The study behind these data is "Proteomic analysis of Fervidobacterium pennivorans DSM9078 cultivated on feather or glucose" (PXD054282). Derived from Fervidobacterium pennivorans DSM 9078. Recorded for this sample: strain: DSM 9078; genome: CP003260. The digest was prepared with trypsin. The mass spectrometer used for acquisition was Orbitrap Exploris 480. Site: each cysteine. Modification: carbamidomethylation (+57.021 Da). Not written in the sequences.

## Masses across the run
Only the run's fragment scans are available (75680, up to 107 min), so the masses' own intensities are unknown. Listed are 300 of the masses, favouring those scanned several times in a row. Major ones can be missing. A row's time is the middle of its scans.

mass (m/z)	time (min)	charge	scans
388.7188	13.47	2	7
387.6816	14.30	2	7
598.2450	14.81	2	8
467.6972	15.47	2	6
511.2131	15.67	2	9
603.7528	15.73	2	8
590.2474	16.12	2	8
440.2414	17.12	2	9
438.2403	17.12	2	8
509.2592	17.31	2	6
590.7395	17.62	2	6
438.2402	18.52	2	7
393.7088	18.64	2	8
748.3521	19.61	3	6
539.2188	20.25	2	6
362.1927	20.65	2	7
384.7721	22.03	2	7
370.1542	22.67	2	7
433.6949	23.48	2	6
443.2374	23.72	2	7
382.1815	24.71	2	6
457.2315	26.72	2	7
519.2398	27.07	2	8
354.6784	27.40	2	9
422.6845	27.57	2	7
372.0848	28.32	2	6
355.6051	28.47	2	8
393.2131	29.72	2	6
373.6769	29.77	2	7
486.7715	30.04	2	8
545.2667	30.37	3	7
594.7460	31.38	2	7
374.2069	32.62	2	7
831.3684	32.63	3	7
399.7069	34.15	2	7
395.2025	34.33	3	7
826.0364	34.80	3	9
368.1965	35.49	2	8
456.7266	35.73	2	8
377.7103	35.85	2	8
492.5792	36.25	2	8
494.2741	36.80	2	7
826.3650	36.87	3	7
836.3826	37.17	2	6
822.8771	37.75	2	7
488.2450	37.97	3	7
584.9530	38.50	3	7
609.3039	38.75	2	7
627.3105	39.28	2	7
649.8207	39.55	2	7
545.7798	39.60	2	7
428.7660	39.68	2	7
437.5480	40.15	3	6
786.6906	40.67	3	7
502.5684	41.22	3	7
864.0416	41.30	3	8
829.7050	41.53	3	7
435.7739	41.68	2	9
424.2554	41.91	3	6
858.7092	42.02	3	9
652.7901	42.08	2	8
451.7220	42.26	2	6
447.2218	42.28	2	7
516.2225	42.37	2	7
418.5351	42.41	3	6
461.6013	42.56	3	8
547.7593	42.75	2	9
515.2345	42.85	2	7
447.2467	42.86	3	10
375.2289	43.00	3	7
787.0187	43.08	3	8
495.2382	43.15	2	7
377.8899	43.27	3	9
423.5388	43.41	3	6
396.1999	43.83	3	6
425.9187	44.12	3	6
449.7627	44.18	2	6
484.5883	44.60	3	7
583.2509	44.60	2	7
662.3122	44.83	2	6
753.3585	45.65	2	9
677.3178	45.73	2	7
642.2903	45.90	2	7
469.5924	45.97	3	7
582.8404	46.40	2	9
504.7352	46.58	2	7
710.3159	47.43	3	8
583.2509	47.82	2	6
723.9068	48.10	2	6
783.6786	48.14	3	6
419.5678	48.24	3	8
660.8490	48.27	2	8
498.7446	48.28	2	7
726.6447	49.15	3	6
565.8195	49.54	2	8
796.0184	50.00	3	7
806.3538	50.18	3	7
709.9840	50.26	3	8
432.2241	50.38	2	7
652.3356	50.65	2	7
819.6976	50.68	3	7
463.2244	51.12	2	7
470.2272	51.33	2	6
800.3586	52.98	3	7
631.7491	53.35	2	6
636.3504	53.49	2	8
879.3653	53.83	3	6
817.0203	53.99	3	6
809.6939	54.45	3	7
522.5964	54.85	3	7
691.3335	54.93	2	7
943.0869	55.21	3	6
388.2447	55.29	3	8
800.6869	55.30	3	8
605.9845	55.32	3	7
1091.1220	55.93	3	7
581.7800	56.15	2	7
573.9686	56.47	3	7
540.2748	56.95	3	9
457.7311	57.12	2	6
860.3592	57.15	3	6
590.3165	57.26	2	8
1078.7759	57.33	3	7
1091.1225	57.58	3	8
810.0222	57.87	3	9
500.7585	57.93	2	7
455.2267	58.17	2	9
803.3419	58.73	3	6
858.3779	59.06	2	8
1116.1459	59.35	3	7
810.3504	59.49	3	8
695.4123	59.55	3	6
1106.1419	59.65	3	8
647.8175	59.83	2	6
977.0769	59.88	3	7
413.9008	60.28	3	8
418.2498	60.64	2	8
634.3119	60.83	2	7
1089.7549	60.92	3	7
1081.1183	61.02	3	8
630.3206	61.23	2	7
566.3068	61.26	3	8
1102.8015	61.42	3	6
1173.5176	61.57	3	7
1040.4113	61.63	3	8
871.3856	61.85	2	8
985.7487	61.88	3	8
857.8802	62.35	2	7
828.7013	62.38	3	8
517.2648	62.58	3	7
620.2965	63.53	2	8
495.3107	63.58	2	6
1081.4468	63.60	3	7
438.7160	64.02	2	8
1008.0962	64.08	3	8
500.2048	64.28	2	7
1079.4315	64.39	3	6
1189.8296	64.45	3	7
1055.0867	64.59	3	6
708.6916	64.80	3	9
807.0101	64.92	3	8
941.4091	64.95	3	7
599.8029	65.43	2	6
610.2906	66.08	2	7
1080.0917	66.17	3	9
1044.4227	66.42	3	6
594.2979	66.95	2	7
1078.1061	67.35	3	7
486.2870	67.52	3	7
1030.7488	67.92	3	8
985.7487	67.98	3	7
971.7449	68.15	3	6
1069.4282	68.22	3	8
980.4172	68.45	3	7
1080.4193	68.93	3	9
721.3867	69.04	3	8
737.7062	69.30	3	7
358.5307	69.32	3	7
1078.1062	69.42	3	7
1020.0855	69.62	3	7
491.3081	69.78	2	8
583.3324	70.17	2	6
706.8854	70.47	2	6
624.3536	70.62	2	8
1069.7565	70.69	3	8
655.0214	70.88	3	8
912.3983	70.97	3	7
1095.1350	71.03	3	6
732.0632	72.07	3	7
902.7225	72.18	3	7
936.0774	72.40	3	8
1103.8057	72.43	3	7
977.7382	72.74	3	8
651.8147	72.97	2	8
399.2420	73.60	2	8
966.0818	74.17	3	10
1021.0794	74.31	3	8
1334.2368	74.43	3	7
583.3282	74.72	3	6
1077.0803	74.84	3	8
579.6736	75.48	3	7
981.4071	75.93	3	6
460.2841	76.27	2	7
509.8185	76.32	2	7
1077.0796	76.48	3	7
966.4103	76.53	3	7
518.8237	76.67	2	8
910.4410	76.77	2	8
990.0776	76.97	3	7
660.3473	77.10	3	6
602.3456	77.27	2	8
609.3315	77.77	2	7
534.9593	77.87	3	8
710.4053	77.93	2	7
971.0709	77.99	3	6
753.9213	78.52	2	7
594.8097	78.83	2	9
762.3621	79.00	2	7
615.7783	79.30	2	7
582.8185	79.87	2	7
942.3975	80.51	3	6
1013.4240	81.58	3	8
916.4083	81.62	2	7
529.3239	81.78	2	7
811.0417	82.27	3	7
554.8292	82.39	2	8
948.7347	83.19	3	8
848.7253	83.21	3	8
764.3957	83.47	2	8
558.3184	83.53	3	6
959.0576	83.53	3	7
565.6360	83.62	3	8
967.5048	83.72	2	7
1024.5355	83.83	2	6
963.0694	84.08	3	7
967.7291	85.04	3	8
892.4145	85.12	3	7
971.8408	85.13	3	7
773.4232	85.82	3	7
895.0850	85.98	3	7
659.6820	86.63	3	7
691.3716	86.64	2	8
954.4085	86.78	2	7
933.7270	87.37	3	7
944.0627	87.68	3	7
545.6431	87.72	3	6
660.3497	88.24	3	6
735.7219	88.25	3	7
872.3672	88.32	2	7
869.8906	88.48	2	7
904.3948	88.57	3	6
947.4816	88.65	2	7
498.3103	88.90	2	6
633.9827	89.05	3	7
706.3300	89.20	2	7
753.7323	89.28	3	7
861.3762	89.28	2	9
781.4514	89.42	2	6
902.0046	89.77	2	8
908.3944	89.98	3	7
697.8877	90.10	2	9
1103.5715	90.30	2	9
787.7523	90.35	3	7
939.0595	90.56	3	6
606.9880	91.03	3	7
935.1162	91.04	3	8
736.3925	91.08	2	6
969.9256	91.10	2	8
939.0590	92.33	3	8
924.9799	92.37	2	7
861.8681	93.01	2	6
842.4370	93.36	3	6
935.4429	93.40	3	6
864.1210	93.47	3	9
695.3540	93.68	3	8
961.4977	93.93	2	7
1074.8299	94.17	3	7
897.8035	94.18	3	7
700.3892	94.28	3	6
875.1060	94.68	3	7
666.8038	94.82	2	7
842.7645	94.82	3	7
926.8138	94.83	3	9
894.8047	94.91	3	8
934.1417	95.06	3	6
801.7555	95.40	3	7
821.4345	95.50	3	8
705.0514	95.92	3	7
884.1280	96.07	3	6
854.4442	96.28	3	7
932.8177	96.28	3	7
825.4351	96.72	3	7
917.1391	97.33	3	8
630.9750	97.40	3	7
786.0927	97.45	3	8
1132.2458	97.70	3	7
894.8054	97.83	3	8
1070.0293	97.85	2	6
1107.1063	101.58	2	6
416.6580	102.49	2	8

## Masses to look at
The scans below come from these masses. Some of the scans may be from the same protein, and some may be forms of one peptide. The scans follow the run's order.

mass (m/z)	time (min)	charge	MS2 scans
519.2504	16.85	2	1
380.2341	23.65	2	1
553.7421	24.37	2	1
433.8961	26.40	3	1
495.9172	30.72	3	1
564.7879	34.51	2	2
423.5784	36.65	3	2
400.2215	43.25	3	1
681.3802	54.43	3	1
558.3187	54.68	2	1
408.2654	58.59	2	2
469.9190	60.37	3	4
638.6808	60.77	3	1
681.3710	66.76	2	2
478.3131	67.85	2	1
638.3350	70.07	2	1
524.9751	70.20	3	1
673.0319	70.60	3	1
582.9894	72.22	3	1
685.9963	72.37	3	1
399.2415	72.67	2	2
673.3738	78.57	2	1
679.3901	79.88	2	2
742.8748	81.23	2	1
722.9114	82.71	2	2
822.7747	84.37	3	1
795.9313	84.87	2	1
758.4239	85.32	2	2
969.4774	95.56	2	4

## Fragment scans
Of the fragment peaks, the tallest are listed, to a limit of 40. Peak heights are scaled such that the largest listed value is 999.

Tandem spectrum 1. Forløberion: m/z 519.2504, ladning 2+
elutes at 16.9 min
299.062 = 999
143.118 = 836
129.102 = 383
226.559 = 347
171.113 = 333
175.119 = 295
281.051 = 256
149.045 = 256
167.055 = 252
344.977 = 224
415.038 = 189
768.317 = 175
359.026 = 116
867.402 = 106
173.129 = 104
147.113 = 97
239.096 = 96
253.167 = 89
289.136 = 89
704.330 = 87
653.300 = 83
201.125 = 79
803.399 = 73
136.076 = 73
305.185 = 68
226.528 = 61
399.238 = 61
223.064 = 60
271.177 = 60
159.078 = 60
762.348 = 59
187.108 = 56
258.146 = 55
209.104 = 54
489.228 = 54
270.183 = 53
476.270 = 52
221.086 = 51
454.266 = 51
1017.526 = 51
Explained peaks: 143.118: a2+; 159.078: y2-H2O+; 171.113: b2+; 270.183: b3+; 305.185: y3+; 653.300: y6+; 704.330: y7-CH4SO+; 768.317: y7+; 803.399: y8-CH4SO+; 867.402: y8+
What it could be:
#1 GIVDNSM[Oxidation]KAS [fair]
Source protein: Methyl-accepting chemotaxis protein (Ferpe_0218, H9UA26), if the peptide is right

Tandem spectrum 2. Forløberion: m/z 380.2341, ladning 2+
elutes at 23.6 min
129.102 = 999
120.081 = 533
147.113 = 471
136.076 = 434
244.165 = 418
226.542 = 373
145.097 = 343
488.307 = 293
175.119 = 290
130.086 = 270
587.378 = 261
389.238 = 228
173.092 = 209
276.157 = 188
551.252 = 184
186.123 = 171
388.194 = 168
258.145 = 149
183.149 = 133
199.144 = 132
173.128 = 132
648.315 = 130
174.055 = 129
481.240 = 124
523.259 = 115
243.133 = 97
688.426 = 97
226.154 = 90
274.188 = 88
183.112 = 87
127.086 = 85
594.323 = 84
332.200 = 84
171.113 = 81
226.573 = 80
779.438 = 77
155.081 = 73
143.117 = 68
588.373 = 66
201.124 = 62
Explained peaks: 129.102: y1-H2O+; 130.086: y1-NH3+; 145.097: a2+; 147.113: y1+; 155.081: b2-H2O+; 173.092: b2+; 244.165: a3+; 258.145: y2-H2O+; 276.157: y2+; 389.238: y3+; 488.307: y4+; 587.378: y5+; 688.426: y6+
What it could be:
#1 ATVVLEK [firm]
Source protein: Methyl-accepting chemotaxis protein (Ferpe_0218, H9UA26)

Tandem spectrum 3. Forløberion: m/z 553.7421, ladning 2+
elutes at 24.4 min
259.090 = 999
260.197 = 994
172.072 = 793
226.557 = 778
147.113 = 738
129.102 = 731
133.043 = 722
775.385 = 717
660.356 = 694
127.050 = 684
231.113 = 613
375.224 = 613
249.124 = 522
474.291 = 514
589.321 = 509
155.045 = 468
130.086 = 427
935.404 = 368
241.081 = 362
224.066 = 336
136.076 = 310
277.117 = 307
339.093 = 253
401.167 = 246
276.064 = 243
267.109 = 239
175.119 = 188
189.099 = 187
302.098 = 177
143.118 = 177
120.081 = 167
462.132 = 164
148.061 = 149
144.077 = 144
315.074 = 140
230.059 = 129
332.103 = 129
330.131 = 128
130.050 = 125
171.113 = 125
Explained peaks: 129.102: y1-H2O+; 130.086: y1-NH3+; 133.043: imm(C(cam)); 144.077: a2+; 147.113: y1+; 155.045: b2-NH3+; 172.072: b2+; 260.197: y2+; 276.064: internal-CD; 302.098: internal-DAD; 315.074: b3-NH3+; 330.131: internal-DVD; 332.103: b3+; 375.224: y3+; 401.167: internal-DADV; 462.132: internal-CDAD; 474.291: y4+; 589.321: y5+; 660.356: y6+; 775.385: y7+; 935.404: y8+
What it could be:
#1 GNCDADVDLK [firm]
Source protein: Phosphoesterase (Ferpe_1562, H9UDN6)

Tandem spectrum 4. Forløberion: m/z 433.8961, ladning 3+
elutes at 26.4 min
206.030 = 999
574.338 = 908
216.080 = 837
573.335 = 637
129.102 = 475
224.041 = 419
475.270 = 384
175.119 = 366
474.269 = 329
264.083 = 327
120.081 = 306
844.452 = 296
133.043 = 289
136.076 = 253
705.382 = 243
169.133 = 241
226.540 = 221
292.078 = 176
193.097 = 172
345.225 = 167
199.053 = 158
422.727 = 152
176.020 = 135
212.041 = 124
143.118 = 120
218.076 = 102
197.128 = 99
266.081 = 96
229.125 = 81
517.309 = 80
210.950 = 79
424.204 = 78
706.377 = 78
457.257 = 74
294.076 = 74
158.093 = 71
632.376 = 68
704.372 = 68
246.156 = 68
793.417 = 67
Explained peaks: 133.043: imm(C(cam)); 158.093: y1-NH3+; 175.119: y1+; 422.727: y7++; 632.376: y5+; 844.452: y7+
What it could be:
#1 VCPVPDVETKR [tentative]
Source protein: Redox protein, regulator of disulfide bond formation (Ferpe_0831, H9UBQ4), if the peptide is right

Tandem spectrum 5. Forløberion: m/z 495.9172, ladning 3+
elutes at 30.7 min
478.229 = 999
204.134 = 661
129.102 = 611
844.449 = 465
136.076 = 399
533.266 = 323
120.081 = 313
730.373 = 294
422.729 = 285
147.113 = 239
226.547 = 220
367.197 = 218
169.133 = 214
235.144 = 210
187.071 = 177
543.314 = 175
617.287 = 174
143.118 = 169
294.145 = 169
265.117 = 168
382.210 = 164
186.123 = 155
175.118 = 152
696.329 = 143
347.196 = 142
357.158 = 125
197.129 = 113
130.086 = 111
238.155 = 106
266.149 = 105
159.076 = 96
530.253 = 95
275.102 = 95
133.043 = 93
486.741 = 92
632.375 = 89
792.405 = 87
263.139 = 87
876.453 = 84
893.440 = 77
Explained peaks: 133.043: imm(C(cam)); 159.076: a2+; 175.118: y1+; 187.071: b2+; 422.729: y7++; 632.375: y5+; 730.373: y6-NH3+; 844.449: y7+
What it could be:
#1 GEVCPVPDVETKR [good]
Source protein: Redox protein, regulator of disulfide bond formation (Ferpe_0831, H9UBQ4)

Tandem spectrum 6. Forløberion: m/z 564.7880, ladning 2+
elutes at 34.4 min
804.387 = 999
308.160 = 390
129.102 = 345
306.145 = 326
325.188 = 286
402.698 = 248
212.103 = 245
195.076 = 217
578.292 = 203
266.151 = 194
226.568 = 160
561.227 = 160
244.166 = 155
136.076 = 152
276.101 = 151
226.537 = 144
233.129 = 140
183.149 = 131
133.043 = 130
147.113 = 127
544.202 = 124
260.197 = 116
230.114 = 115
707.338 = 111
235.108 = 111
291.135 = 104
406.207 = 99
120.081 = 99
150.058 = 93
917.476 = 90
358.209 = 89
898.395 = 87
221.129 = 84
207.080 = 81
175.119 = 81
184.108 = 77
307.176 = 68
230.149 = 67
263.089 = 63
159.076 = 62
Explained peaks: 129.102: y1-H2O+; 136.076: imm(Y); 147.113: y1+; 184.108: a2+; 195.076: b2-NH3+; 212.103: b2+; 244.166: y2+; 307.176: b3-H2O+; 308.160: b3-NH3+; 325.188: b3+; 358.209: y3+; 402.698: y7++; 561.227: internal-PEGYN; 578.292: y5+; 707.338: y6+; 804.387: y7+; 917.476: y8+
What it could be:
#1 NPLPEGYNPK [firm]
Source protein: Phosphoesterase (Ferpe_1562, H9UDN6)

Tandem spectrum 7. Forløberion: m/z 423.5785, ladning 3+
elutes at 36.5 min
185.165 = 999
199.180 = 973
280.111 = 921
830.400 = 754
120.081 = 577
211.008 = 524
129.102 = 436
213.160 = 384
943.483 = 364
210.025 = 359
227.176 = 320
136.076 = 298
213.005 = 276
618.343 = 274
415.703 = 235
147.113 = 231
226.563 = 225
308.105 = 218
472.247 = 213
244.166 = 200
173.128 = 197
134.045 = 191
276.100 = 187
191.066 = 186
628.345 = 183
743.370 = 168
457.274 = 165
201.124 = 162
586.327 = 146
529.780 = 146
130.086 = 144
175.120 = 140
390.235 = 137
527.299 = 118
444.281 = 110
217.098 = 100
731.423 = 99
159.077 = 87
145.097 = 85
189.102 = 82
Explained peaks: 129.102: y1-H2O+; 130.086: y1-NH3+; 147.113: y1+; 185.165: a2+; 213.160: b2+; 390.235: y4+; 415.703: y8++; 472.247: y9++; 527.299: y5+; 628.345: y6+; 743.370: y7+; 830.400: y8+; 943.483: y9+
What it could be:
#1 VLILSDTHGSVK [firm]
Source protein: Phosphoesterase (Ferpe_1562, H9UDN6)

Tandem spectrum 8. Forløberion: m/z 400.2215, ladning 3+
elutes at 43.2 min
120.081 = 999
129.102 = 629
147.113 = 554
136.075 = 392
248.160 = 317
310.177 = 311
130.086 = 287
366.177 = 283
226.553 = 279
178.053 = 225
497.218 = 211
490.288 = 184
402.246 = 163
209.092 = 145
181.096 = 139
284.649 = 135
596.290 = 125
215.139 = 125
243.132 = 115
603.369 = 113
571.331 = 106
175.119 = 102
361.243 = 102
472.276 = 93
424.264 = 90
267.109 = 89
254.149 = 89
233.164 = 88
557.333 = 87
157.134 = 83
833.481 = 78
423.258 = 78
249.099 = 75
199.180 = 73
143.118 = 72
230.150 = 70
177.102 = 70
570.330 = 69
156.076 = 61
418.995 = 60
Explained peaks: 129.102: y1-H2O+; 130.086: y1-NH3+; 147.113: y1+; 230.150: y2-H2O+; 248.160: y2+; 361.243: y3+; 366.177: b3+; 472.276: y4-H2O+; 490.288: y4+; 497.218: b4+; 596.290: b5+; 603.369: y5+; 833.481: y7+
What it could be:
#1 VEHMVLEITK [firm]
Source protein: Methyl-accepting chemotaxis protein (Ferpe_0433, H9UAN0)

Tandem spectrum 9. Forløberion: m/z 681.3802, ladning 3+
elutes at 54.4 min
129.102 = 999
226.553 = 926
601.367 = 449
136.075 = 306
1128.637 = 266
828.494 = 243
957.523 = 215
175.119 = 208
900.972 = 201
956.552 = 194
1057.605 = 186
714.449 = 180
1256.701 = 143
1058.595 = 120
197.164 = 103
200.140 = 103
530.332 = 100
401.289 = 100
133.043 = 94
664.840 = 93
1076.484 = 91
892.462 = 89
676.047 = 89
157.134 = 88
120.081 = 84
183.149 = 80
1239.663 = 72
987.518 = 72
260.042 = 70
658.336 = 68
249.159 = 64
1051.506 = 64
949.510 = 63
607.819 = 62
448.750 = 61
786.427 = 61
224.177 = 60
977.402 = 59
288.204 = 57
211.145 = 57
Explained peaks: 175.119: y1+; 224.177: b2-H2O+; 288.204: y2+; 401.289: y3+; 448.750: b8-H2O++; 530.332: y4+; 601.367: y5+; 607.819: b11++; 658.336: b6+; 664.840: b12++; 714.449: y6+; 786.427: b7+; 828.494: y7+; 892.462: y16-NH3++; 900.972: y16++; 956.552: y8+; 957.523: y17++; 1057.605: y9+; 1128.637: y10+; 1239.663: y11-NH3+; 1256.701: y11+
What it could be:
#1 KLAEESKQATQNIAEILR [firm]
Source protein: Methyl-accepting chemotaxis protein (Ferpe_0218, H9UA26)

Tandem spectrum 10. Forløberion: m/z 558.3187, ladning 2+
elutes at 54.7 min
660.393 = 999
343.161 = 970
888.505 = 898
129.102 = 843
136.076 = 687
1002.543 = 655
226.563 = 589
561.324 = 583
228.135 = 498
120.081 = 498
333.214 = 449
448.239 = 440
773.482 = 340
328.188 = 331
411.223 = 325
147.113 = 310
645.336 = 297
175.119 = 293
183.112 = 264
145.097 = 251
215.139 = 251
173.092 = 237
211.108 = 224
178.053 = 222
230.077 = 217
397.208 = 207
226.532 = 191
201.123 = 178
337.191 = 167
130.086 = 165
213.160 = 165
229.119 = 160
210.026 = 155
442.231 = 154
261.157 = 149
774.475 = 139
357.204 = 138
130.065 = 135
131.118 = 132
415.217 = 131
Explained peaks: 129.102: y1-H2O+; 130.086: y1-NH3+; 147.113: y1+; 201.123: internal-DI-CO; 211.108: b2-NH3+; 213.160: internal-IV; 228.135: b2+; 229.119: internal-DI; 230.077: internal-ND; 328.188: internal-DIV; 333.214: y3+; 343.161: b3+; 415.217: internal-VIDS; 442.231: internal-NDIV; 448.239: y4+; 561.324: y5+; 660.393: y6+; 773.482: y7+; 888.505: y8+; 1002.543: y9+
What it could be:
#1 INDIVIDSVK [firm]
Source protein: Methyl-accepting chemotaxis protein (Ferpe_0433, H9UAN0)

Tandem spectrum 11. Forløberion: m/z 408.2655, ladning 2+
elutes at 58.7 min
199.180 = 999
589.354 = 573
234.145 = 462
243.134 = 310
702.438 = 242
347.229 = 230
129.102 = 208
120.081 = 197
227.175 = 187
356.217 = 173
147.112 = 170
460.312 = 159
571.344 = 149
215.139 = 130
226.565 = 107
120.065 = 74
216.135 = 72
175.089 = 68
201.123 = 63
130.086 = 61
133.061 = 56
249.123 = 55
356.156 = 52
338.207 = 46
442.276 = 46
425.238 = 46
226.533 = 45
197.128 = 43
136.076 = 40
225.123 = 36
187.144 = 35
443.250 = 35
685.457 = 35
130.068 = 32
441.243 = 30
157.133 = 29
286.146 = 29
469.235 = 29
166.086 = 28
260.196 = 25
Explained peaks: 129.102: y1-H2O+; 130.086: y1-NH3+; 147.112: y1+; 199.180: a2+; 201.123: internal-LS; 215.139: internal-IE-CO; 216.135: y2-H2O+; 225.123: internal-IE-H2O; 227.175: b2+; 234.145: y2+; 243.134: internal-IE; 338.207: b3-H2O+; 347.229: y3+; 356.217: b3+; 443.250: internal-ELLS; 460.312: y4+; 571.344: y5-H2O+; 589.354: y5+; 702.438: y6+
What it could be:
#1 LIELLSK [speculative]
#2 LLELISK [speculative]
#3 LIEILSK [speculative]
#4 LIELISK [speculative]
The I/L forms fit the peaks equally well.
Source protein: Methyl-accepting chemotaxis protein (Ferpe_0218, H9UA26)

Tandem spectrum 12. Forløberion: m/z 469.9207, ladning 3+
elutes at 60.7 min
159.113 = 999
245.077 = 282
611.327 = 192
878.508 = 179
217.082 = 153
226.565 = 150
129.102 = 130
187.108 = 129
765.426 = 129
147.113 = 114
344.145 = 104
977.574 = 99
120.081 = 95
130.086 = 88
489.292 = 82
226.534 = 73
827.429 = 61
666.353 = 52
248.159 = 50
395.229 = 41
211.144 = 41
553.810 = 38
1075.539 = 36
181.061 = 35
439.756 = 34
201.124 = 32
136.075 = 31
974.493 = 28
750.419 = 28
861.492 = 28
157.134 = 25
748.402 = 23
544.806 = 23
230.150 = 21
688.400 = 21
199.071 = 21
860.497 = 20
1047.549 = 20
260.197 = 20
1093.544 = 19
Explained peaks: 120.081: imm(F); 129.102: y1-H2O+; 130.086: y1-NH3+; 147.113: y1+; 159.113: a2+; 187.108: b2+; 217.082: internal-DE-CO; 230.150: y2-H2O+; 245.077: internal-DE; 248.159: y2+; 344.145: internal-VDE; 395.229: y3+; 439.756: y7++; 489.292: y8++; 544.806: y9-H2O++; 553.810: y9++; 611.327: y10++; 666.353: y5+; 748.402: y6-NH3+; 765.426: y6+; 860.497: y7-H2O+; 861.492: y7-NH3+; 878.508: y7+; 977.574: y8+
What it could be:
#1 SVDEVIVRDFTK [firm]
Source protein: Uncharacterized protein (Ferpe_0543, H9UAY8)

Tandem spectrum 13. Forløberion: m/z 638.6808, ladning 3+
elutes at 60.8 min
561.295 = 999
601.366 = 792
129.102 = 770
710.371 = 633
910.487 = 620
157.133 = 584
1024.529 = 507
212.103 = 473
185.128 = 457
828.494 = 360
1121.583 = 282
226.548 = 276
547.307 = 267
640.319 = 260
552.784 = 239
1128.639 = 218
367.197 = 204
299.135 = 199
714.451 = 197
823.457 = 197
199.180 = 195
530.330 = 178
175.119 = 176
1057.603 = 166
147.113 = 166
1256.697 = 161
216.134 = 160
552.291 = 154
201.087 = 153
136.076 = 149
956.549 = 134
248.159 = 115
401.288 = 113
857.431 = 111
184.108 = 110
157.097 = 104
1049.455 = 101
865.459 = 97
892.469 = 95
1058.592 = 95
Against scan 9, the neutral mass is about 128.10 Da lighter. Shared peaks include that scan's y4+, y5+, y6+, y7+, y8+, y9+, y10+ and y11+.
Explained peaks: 157.133: a2+; 175.119: y1+; 185.128: b2+; 401.288: y3+; 530.330: y4+; 601.366: y5+; 714.451: y6+; 828.494: y7+; 857.431: b8+; 865.459: y15++; 892.469: y16-NH3++; 956.549: y8+; 1057.603: y9+; 1128.639: y10+; 1256.697: y11+
What it could be:
#1 LAEESKQATQNIAEILR [firm]
Source protein: Methyl-accepting chemotaxis protein (Ferpe_0218, H9UA26)
Looks chimeric with: GVPNSIYGELTK/2 at m/z 639.34, with 147.113: y1+; 157.097: b2+; 248.159: y2+; 547.307: y5+; 710.371: y6+; 823.457: y7+; 910.487: y8+; 1024.529: y9+; 1121.583: y10+

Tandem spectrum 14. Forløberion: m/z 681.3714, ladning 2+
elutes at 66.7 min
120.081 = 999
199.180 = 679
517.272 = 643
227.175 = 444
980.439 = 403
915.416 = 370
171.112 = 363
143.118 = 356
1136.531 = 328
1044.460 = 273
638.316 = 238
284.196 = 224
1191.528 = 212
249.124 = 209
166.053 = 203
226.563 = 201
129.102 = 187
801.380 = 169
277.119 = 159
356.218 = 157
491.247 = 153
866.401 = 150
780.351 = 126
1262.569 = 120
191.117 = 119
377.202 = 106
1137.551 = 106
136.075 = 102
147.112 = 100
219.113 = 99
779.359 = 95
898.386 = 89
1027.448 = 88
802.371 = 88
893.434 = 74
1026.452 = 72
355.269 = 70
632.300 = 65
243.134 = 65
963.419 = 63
Explained peaks: 166.053: y1+; 199.180: a2+; 227.175: b2+; 356.218: b3+; 780.351: y7+; 893.434: y8+
What it could be:
#1 LIELLSKDANVM[Oxidation] [tentative]
Source protein: Methyl-accepting chemotaxis protein (Ferpe_0218, H9UA26), if the peptide is right

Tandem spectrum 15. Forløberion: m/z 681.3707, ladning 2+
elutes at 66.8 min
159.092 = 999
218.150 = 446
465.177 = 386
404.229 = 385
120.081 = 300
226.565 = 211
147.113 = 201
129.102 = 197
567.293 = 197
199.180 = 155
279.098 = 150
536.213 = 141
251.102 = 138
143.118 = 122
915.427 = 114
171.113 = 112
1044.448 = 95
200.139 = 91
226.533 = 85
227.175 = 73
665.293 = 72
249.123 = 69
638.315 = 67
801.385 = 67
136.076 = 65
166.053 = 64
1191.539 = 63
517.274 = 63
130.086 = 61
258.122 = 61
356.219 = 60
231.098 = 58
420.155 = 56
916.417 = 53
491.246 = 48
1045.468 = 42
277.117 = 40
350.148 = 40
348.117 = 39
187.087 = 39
Explained peaks: -
What it could be: not identified

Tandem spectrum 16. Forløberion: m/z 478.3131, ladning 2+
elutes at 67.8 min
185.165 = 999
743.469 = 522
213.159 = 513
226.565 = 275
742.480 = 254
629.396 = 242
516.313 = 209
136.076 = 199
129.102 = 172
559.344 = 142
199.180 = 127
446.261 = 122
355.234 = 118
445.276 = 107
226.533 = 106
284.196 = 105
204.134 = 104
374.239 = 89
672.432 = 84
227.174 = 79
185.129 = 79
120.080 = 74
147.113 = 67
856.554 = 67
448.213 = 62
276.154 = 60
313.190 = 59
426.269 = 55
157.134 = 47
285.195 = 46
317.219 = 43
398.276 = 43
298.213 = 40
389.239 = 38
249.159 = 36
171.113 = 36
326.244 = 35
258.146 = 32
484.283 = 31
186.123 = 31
Explained peaks: 129.102: y1-H2O+; 147.113: y1+; 157.134: internal-IA-CO; 171.113: internal-IG; 185.129: internal-IA; 185.165: a2+; 199.180: internal-II-CO; 213.159: b2+; 227.174: internal-II; 258.146: y2-H2O+; 276.154: y2+; 284.196: b3+; 298.213: internal-IAI; 355.234: internal-AIIG; 389.239: y3+; 446.261: y4+; 559.344: y5+; 672.432: y6+; 743.469: y7+; 856.554: y8+
What it could be:
#1 VIAIIGLEK [firm]
Source protein: Uncharacterized protein (Ferpe_0543, H9UAY8)
Looks chimeric with: VLILAAGLGK/2 at m/z 477.82, with 204.134: y2+; 317.219: y3+; 326.244: b3+; 374.239: y4+; 445.276: y5+; 516.313: y6+; 629.396: y7+; 742.480: y8+

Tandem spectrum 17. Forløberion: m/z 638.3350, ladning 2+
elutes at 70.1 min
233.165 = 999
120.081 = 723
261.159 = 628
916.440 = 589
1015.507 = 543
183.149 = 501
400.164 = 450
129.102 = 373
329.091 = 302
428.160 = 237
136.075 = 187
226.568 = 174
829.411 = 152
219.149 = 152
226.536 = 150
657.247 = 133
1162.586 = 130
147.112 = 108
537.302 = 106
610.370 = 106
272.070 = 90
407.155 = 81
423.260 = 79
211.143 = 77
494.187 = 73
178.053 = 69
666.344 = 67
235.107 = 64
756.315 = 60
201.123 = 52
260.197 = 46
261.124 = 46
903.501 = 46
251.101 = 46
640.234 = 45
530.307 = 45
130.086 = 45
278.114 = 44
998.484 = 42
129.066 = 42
Explained peaks: 120.081: imm(F); 129.102: y1-H2O+; 130.086: y1-NH3+; 136.075: imm(Y); 147.112: y1+; 233.165: a2+; 251.101: internal-SY; 260.197: y2+; 261.159: b2+; 278.114: internal-NY; 407.155: internal-YEN; 423.260: y3+; 494.187: internal-SYEN; 537.302: y4+; 666.344: y5+; 829.411: y6+; 916.440: y7+; 998.484: y8-NH3+; 1015.507: y8+; 1162.586: y9+
What it could be:
#1 IFVSYENYIK [firm]
Source protein: Uncharacterized protein (Ferpe_0543, H9UAY8)

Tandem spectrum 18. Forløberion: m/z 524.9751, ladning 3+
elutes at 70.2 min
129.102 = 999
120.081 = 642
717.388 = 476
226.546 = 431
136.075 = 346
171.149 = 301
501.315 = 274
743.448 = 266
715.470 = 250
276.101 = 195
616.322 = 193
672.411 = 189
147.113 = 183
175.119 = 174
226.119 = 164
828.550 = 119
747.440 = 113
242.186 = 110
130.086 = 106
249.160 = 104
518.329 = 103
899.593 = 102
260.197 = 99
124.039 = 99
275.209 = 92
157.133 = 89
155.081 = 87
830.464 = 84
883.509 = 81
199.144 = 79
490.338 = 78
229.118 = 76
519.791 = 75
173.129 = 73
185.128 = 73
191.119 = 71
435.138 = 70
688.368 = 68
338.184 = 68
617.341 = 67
Explained peaks: 136.075: imm(Y); 175.119: y1+; 226.119: internal-PGA; 242.186: b2+; 490.338: a4+; 501.315: y4+; 518.329: b4+; 519.791: y10-NH3++; 672.411: b6+; 717.388: y6+; 743.448: b7+; 830.464: y7+; 883.509: y8-H2O+
What it could be:
#1 KIYIPGALTDNVLR [firm]
Source protein: Uncharacterized protein (Ferpe_0543, H9UAY8)

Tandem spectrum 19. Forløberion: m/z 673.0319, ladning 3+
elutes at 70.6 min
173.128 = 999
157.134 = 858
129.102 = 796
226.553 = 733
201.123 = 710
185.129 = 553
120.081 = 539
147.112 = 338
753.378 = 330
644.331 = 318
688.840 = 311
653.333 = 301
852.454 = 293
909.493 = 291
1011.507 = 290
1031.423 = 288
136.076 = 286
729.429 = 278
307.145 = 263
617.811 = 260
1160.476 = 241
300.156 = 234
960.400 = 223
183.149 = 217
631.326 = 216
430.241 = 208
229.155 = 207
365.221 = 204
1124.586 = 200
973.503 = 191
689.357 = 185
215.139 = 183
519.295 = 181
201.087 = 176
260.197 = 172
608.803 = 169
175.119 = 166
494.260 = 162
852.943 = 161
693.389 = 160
Explained peaks: 173.128: a2+; 175.119: y1+; 201.123: b2+; 300.156: internal-TPT; 430.241: y4+; 631.326: y11++; 852.454: y15++; 1011.507: y9+; 1124.586: y10+
What it could be:
#1 TVLSEIIHISQQHTPTGR [good]
Source protein: Uncharacterized protein (Ferpe_0543, H9UAY8)

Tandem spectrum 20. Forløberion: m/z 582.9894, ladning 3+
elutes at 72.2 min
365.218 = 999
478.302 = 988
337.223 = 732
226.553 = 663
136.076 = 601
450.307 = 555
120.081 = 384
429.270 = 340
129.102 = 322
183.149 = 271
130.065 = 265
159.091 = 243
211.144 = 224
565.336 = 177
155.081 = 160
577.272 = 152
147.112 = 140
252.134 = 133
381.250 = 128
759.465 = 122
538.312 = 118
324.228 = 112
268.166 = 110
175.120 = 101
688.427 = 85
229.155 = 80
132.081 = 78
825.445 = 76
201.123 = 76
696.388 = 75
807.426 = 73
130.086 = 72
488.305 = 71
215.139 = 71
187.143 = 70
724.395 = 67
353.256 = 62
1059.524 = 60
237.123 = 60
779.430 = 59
Against scan 2, this peptide measures about 987.49 Da heavier. Recurring here: scan 2's y1+, y4+ and y6+.
Explained peaks: 129.102: y1-H2O+; 130.086: y1-NH3+; 136.076: imm(Y); 147.112: y1+; 159.091: imm(W); 175.120: b3-H2O++; 488.305: y4+; 538.312: b5+; 688.427: y6+; 724.395: b6+; 759.465: y7+; 807.426: b7-H2O+; 825.445: b7+; 1059.524: b9+
What it could be:
#1 RLPNGWTYATVVLEK [firm]
Source protein: Methyl-accepting chemotaxis protein (Ferpe_0218, H9UA26)

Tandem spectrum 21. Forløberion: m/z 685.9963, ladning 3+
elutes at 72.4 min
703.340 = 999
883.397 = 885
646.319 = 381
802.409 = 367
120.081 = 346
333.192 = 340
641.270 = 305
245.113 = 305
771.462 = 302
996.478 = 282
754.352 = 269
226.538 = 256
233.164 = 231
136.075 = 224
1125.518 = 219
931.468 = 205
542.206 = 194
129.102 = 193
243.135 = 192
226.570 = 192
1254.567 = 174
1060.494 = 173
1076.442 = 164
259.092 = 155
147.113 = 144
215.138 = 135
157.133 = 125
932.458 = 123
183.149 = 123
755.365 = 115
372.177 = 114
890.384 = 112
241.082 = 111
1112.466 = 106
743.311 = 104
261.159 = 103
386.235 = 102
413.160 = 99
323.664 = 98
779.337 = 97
Explained peaks: 129.102: y1-H2O+; 147.113: y1+; 215.138: internal-LE-CO; 241.082: internal-EE-H2O; 243.135: internal-LE; 259.092: internal-EE; 323.664: y5++; 333.192: y2+; 372.177: internal-EIE; 413.160: b4+; 542.206: b5+; 641.270: b6+; 646.319: y5+; 703.340: y6+; 754.352: b7+; 802.409: y7+; 883.397: b8+; 996.478: b9+; 1060.494: y9+; 1125.518: b10+; 1254.567: b11+
What it could be:
#1 SMGHEVLEIEEVGPSEWK [firm]
Source protein: Redox protein, regulator of disulfide bond formation (Ferpe_0831, H9UBQ4)

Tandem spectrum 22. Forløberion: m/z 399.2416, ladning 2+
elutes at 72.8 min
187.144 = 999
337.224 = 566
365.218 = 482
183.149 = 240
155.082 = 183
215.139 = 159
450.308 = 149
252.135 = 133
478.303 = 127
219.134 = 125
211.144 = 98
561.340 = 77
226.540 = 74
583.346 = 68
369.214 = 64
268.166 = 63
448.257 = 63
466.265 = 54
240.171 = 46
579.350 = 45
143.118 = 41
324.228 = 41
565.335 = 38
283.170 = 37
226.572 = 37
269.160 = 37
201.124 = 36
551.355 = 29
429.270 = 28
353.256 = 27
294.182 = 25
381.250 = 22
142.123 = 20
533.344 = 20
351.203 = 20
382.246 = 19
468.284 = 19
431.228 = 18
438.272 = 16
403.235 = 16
Explained peaks: -
What it could be: no reliable match

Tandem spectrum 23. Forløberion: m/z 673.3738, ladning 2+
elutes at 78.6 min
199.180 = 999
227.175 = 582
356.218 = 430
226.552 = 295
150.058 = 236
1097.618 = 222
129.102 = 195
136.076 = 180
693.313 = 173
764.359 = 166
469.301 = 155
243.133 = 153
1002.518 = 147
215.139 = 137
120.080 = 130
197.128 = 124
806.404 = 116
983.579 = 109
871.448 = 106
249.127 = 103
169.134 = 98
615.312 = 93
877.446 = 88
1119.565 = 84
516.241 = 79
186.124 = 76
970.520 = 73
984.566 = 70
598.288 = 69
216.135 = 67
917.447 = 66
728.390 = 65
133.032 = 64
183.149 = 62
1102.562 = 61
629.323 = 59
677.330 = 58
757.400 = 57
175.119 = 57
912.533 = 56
Explained peaks: 150.058: y1+; 199.180: a2+; 215.139: internal-IE-CO; 216.135: internal-SK; 227.175: b2+; 243.133: internal-IE; 249.127: y2+; 356.218: b3+; 469.301: b4+; 677.330: y6+; 764.359: y7+; 877.446: y8+; 912.533: b8+; 983.579: b9+; 1097.618: b10+; 1119.565: y10+
What it could be:
#1 LIELLSKDANVM [firm]
Source protein: Methyl-accepting chemotaxis protein (Ferpe_0218, H9UA26)

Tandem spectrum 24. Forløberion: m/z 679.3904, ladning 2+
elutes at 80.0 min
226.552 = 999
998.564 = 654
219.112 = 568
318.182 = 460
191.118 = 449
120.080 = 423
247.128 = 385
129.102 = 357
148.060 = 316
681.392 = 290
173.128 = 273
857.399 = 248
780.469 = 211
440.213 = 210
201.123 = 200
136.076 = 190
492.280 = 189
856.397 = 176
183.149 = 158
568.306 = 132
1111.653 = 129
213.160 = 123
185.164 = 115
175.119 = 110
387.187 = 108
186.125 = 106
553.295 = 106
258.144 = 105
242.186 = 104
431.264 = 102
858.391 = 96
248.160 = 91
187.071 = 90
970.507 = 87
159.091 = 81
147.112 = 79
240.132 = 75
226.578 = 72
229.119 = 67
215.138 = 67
Explained peaks: 120.080: imm(F); 148.060: y1+; 185.164: internal-VI-CO; 191.118: a2+; 213.160: internal-VI; 219.112: b2+; 229.119: y2-H2O+; 242.186: internal-IK; 247.128: y2+; 318.182: b3+; 431.264: b4+; 440.213: internal-PIND; 553.295: internal-PINDI; 998.564: b9+; 1111.653: b10+
What it could be:
#1 AFVIKPINDIVE [firm]
Source protein: Methyl-accepting chemotaxis protein (Ferpe_0218, H9UA26)

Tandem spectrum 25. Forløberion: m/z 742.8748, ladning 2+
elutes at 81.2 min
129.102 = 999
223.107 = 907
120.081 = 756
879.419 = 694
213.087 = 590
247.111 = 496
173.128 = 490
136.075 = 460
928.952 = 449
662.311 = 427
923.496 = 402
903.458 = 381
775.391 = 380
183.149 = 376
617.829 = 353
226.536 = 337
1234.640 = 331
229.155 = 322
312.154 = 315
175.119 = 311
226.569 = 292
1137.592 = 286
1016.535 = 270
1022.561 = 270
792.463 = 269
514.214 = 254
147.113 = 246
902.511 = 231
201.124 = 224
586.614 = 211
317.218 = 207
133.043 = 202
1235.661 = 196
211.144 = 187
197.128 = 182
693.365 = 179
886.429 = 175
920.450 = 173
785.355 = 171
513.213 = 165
Explained peaks: 129.102: y1-H2O+; 136.075: imm(Y); 147.113: y1+; 223.107: a2+; 312.154: internal-PDV; 317.218: y3+; 617.829: y11++; 792.463: y7+; 923.496: y8+; 1022.561: y9+; 1137.592: y10+; 1234.640: y11+
What it could be:
#1 SYPDVMNVYVGLK [firm]
Source protein: Methyl-accepting chemotaxis protein (Ferpe_0218, H9UA26)

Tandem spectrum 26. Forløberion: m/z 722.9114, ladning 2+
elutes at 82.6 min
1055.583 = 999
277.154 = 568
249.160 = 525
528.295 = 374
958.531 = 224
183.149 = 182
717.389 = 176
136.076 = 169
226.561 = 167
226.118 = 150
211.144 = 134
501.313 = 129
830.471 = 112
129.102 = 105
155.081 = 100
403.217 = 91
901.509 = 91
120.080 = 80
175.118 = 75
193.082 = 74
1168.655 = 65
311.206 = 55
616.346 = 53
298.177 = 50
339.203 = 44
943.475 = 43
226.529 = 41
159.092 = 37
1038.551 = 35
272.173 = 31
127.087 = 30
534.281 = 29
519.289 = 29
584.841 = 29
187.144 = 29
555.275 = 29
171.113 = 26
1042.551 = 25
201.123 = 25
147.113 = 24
Against scan 18, this peptide measures about 128.10 Da lighter. The peaks in common include scan 18's y1+, y4+, y6+ and y7+.
Explained peaks: 127.087: internal-PG-CO; 136.076: imm(Y); 155.081: internal-PG; 175.118: y1+; 183.149: internal-IP-CO; 211.144: internal-IP; 226.118: internal-PGA; 249.160: a2+; 277.154: b2+; 339.203: internal-IPGA; 501.313: y4+; 519.289: y10-H2O++; 528.295: y10++; 555.275: internal-PGALTD; 584.841: y11++; 616.346: y5+; 717.389: y6+; 830.471: y7+; 901.509: y8+; 958.531: y9+; 1038.551: y10-NH3+; 1055.583: y10+
What it could be:
#1 IYIPGALTDNVLR [firm]
Source protein: Uncharacterized protein (Ferpe_0543, H9UAY8)

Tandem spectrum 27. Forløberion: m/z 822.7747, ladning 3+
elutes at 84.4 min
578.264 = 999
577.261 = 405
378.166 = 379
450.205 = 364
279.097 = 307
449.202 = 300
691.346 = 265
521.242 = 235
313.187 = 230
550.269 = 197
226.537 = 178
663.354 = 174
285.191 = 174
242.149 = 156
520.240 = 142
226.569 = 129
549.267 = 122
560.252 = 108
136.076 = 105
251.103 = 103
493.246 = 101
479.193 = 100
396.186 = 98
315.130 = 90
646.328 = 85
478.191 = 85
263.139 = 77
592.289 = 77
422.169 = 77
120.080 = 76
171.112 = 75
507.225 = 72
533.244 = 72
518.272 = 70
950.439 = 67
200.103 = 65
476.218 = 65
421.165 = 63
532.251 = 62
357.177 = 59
Explained peaks: 950.439: y7+
What it could be:
#1 ALEPGKVVLSGPPTAVWMEETVR [tentative]
Source protein: Uncharacterized protein (Ferpe_0543, H9UAY8), if the peptide is right

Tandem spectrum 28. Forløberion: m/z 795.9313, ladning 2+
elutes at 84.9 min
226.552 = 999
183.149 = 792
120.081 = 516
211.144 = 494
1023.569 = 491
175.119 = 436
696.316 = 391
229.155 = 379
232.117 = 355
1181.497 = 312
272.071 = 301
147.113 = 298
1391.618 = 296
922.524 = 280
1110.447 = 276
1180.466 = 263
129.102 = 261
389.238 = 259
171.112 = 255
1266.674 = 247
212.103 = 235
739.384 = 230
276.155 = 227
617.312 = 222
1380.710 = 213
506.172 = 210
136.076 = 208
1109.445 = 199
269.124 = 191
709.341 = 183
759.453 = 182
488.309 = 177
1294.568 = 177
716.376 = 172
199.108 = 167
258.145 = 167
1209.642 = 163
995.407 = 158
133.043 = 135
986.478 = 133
Relative to scan 20, the neutral mass is about 156.10 Da lighter. Recurring here: that scan's y1+, y4+ and y7+.
Explained peaks: 129.102: y1-H2O+; 136.076: imm(Y); 147.113: y1+; 183.149: a2+; 211.144: b2+; 258.145: y2-H2O+; 269.124: internal-PNG; 276.155: y2+; 389.238: y3+; 488.309: y4+; 739.384: y13++; 759.453: y7+; 922.524: y8+; 986.478: b9-H2O+; 1023.569: y9+; 1209.642: y10+; 1266.674: y11+; 1380.710: y12+
What it could be:
#1 LPNGWTYATVVLEK [firm]
Source protein: Methyl-accepting chemotaxis protein (Ferpe_0218, H9UA26)

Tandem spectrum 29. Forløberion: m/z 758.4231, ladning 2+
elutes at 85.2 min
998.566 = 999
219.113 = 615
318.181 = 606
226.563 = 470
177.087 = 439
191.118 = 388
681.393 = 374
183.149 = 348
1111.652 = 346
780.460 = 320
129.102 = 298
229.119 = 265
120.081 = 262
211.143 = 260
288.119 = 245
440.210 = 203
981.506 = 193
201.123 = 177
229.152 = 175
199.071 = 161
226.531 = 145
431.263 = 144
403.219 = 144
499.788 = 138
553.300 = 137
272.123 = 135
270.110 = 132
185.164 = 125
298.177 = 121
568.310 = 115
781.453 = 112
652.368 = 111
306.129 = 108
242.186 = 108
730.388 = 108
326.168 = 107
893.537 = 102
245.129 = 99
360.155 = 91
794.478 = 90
Compared with scan 24, the neutral mass is about 158.07 Da heavier. Recurring here: scan 24's b2+, b3+, b4+, b9+ and b10+. Shifted by that mass: scan 24's y1+ to 306.129 (y3+ here).
Explained peaks: 120.081: imm(F); 177.087: y2+; 183.149: internal-PI-CO; 191.118: a2+; 201.123: internal-DI-CO; 211.143: internal-PI; 219.113: b2+; 229.119: internal-DI; 242.186: internal-IK; 288.119: y3-H2O+; 306.129: y3+; 318.181: b3+; 431.263: b4+; 440.210: internal-PIND; 499.788: b9++; 553.300: internal-PINDI; 652.368: internal-PINDIV; 998.566: b9+; 1111.652: b10+
What it could be:
#1 AFVIKPINDIVESA [firm]
Source protein: Methyl-accepting chemotaxis protein (Ferpe_0218, H9UA26)

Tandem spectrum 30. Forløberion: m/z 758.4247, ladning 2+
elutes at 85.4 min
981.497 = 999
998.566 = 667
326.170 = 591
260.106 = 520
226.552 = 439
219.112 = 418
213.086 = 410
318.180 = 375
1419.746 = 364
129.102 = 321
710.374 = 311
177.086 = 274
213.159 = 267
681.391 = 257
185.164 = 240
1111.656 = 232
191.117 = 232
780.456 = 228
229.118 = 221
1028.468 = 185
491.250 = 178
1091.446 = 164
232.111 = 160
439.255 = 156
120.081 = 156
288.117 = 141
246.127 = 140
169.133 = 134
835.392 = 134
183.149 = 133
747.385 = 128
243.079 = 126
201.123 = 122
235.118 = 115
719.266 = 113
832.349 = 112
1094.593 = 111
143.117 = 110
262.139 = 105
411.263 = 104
The same precursor as scan 29 and at about the same time. Shared peaks include scan 29's b2+, b3+, b9+, b10+ and y2+.
Explained peaks: 120.081: imm(F); 177.086: y2+; 191.117: a2+; 219.112: b2+; 288.117: y3-H2O+; 318.180: b3+; 998.566: b9+; 1111.656: b10+
What it could be:
#1 AFVIKPINDIVESA [good]
Source protein: Methyl-accepting chemotaxis protein (Ferpe_0218, H9UA26)

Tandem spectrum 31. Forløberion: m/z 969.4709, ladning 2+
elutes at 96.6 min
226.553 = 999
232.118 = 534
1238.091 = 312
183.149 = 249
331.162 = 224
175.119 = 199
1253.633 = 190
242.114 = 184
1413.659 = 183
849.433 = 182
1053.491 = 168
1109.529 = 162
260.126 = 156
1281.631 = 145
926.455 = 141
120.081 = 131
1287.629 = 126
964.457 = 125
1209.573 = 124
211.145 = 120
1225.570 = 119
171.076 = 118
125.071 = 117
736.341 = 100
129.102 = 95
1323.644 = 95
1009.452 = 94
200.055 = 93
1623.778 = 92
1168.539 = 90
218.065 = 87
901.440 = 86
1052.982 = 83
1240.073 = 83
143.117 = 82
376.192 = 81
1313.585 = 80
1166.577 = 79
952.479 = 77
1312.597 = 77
Explained peaks: -
What it could be: none found

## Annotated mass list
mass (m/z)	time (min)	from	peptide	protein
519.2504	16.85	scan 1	GIVDNSM[Oxidation]KAS (uncertain)	Methyl-accepting chemotaxis protein (H9UA26), if the peptide is right
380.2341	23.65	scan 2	ATVVLEK	Methyl-accepting chemotaxis protein (H9UA26)
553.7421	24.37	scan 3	GNCDADVDLK	Phosphoesterase (H9UDN6)
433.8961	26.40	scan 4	VCPVPDVETKR (only a guess)	Redox protein, regulator of disulfide bond formation (H9UBQ4), if the peptide is right
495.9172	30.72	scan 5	GEVCPVPDVETKR	Redox protein, regulator of disulfide bond formation (H9UBQ4)
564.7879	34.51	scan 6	NPLPEGYNPK	Phosphoesterase (H9UDN6)
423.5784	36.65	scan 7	VLILSDTHGSVK	Phosphoesterase (H9UDN6)
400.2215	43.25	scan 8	VEHMVLEITK	Methyl-accepting chemotaxis protein (H9UAN0)
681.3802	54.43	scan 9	KLAEESKQATQNIAEILR	Methyl-accepting chemotaxis protein (H9UA26)
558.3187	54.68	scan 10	INDIVIDSVK	Methyl-accepting chemotaxis protein (H9UAN0)
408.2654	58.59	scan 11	LIELLSK (I or L uncertain)	Methyl-accepting chemotaxis protein (H9UA26)
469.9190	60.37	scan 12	SVDEVIVRDFTK	Uncharacterized protein (H9UAY8)
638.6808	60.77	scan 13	LAEESKQATQNIAEILR	Methyl-accepting chemotaxis protein (H9UA26)
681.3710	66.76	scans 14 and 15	LIELLSKDANVM[Oxidation] (uncertain)	Methyl-accepting chemotaxis protein (H9UA26), if the peptide is right
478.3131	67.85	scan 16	VIAIIGLEK	Uncharacterized protein (H9UAY8)
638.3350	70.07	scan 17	IFVSYENYIK	Uncharacterized protein (H9UAY8)
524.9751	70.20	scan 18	KIYIPGALTDNVLR	Uncharacterized protein (H9UAY8)
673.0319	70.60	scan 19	TVLSEIIHISQQHTPTGR	Uncharacterized protein (H9UAY8)
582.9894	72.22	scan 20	RLPNGWTYATVVLEK	Methyl-accepting chemotaxis protein (H9UA26)
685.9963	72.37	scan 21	SMGHEVLEIEEVGPSEWK	Redox protein, regulator of disulfide bond formation (H9UBQ4)
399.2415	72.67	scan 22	unassigned	-
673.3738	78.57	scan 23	LIELLSKDANVM	Methyl-accepting chemotaxis protein (H9UA26)
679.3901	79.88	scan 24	AFVIKPINDIVE	Methyl-accepting chemotaxis protein (H9UA26)
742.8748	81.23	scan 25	SYPDVMNVYVGLK	Methyl-accepting chemotaxis protein (H9UA26)
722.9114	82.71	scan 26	IYIPGALTDNVLR	Uncharacterized protein (H9UAY8)
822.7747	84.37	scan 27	ALEPGKVVLSGPPTAVWMEETVR (uncertain)	Uncharacterized protein (H9UAY8), if the peptide is right
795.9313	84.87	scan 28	LPNGWTYATVVLEK	Methyl-accepting chemotaxis protein (H9UA26)
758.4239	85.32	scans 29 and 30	AFVIKPINDIVESA	Methyl-accepting chemotaxis protein (H9UA26)
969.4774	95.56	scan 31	unassigned	-

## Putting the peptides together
- Scans 2, 9, 11, 13, 20, 23, 24, 25, 28, 29 and 30: 10 peptides of Methyl-accepting chemotaxis protein (Ferpe_0218, H9UA26). These scans cover residues 65-76, 99-111, 256-270, 304-317 and 521-538 of its 661 residues. Scans 1 and 14 may belong here too.
- Scans 3, 6 and 7: 3 peptides of Phosphoesterase (Ferpe_1562, H9UDN6). These scans cover residues 6-17, 47-56 and 72-81 of its 200 residues.
- Scans 5 and 21: 2 peptides of Redox protein, regulator of disulfide bond formation (Ferpe_0831, H9UBQ4). These scans cover residues 14-26 and 56-73 of its 80 residues. Scan 4 may belong here too.
- Scans 8 and 10: 2 peptides of Methyl-accepting chemotaxis protein (Ferpe_0433, H9UAN0). These scans cover residues 100-109 and 121-130 of its 280 residues.
- Scans 12, 16, 17, 18, 19 and 26: 6 peptides of Uncharacterized protein (Ferpe_0543, H9UAY8). These scans cover residues 25-33, 96-113, 248-261 and 267-288 of its 344 residues. Scan 27 may belong here too.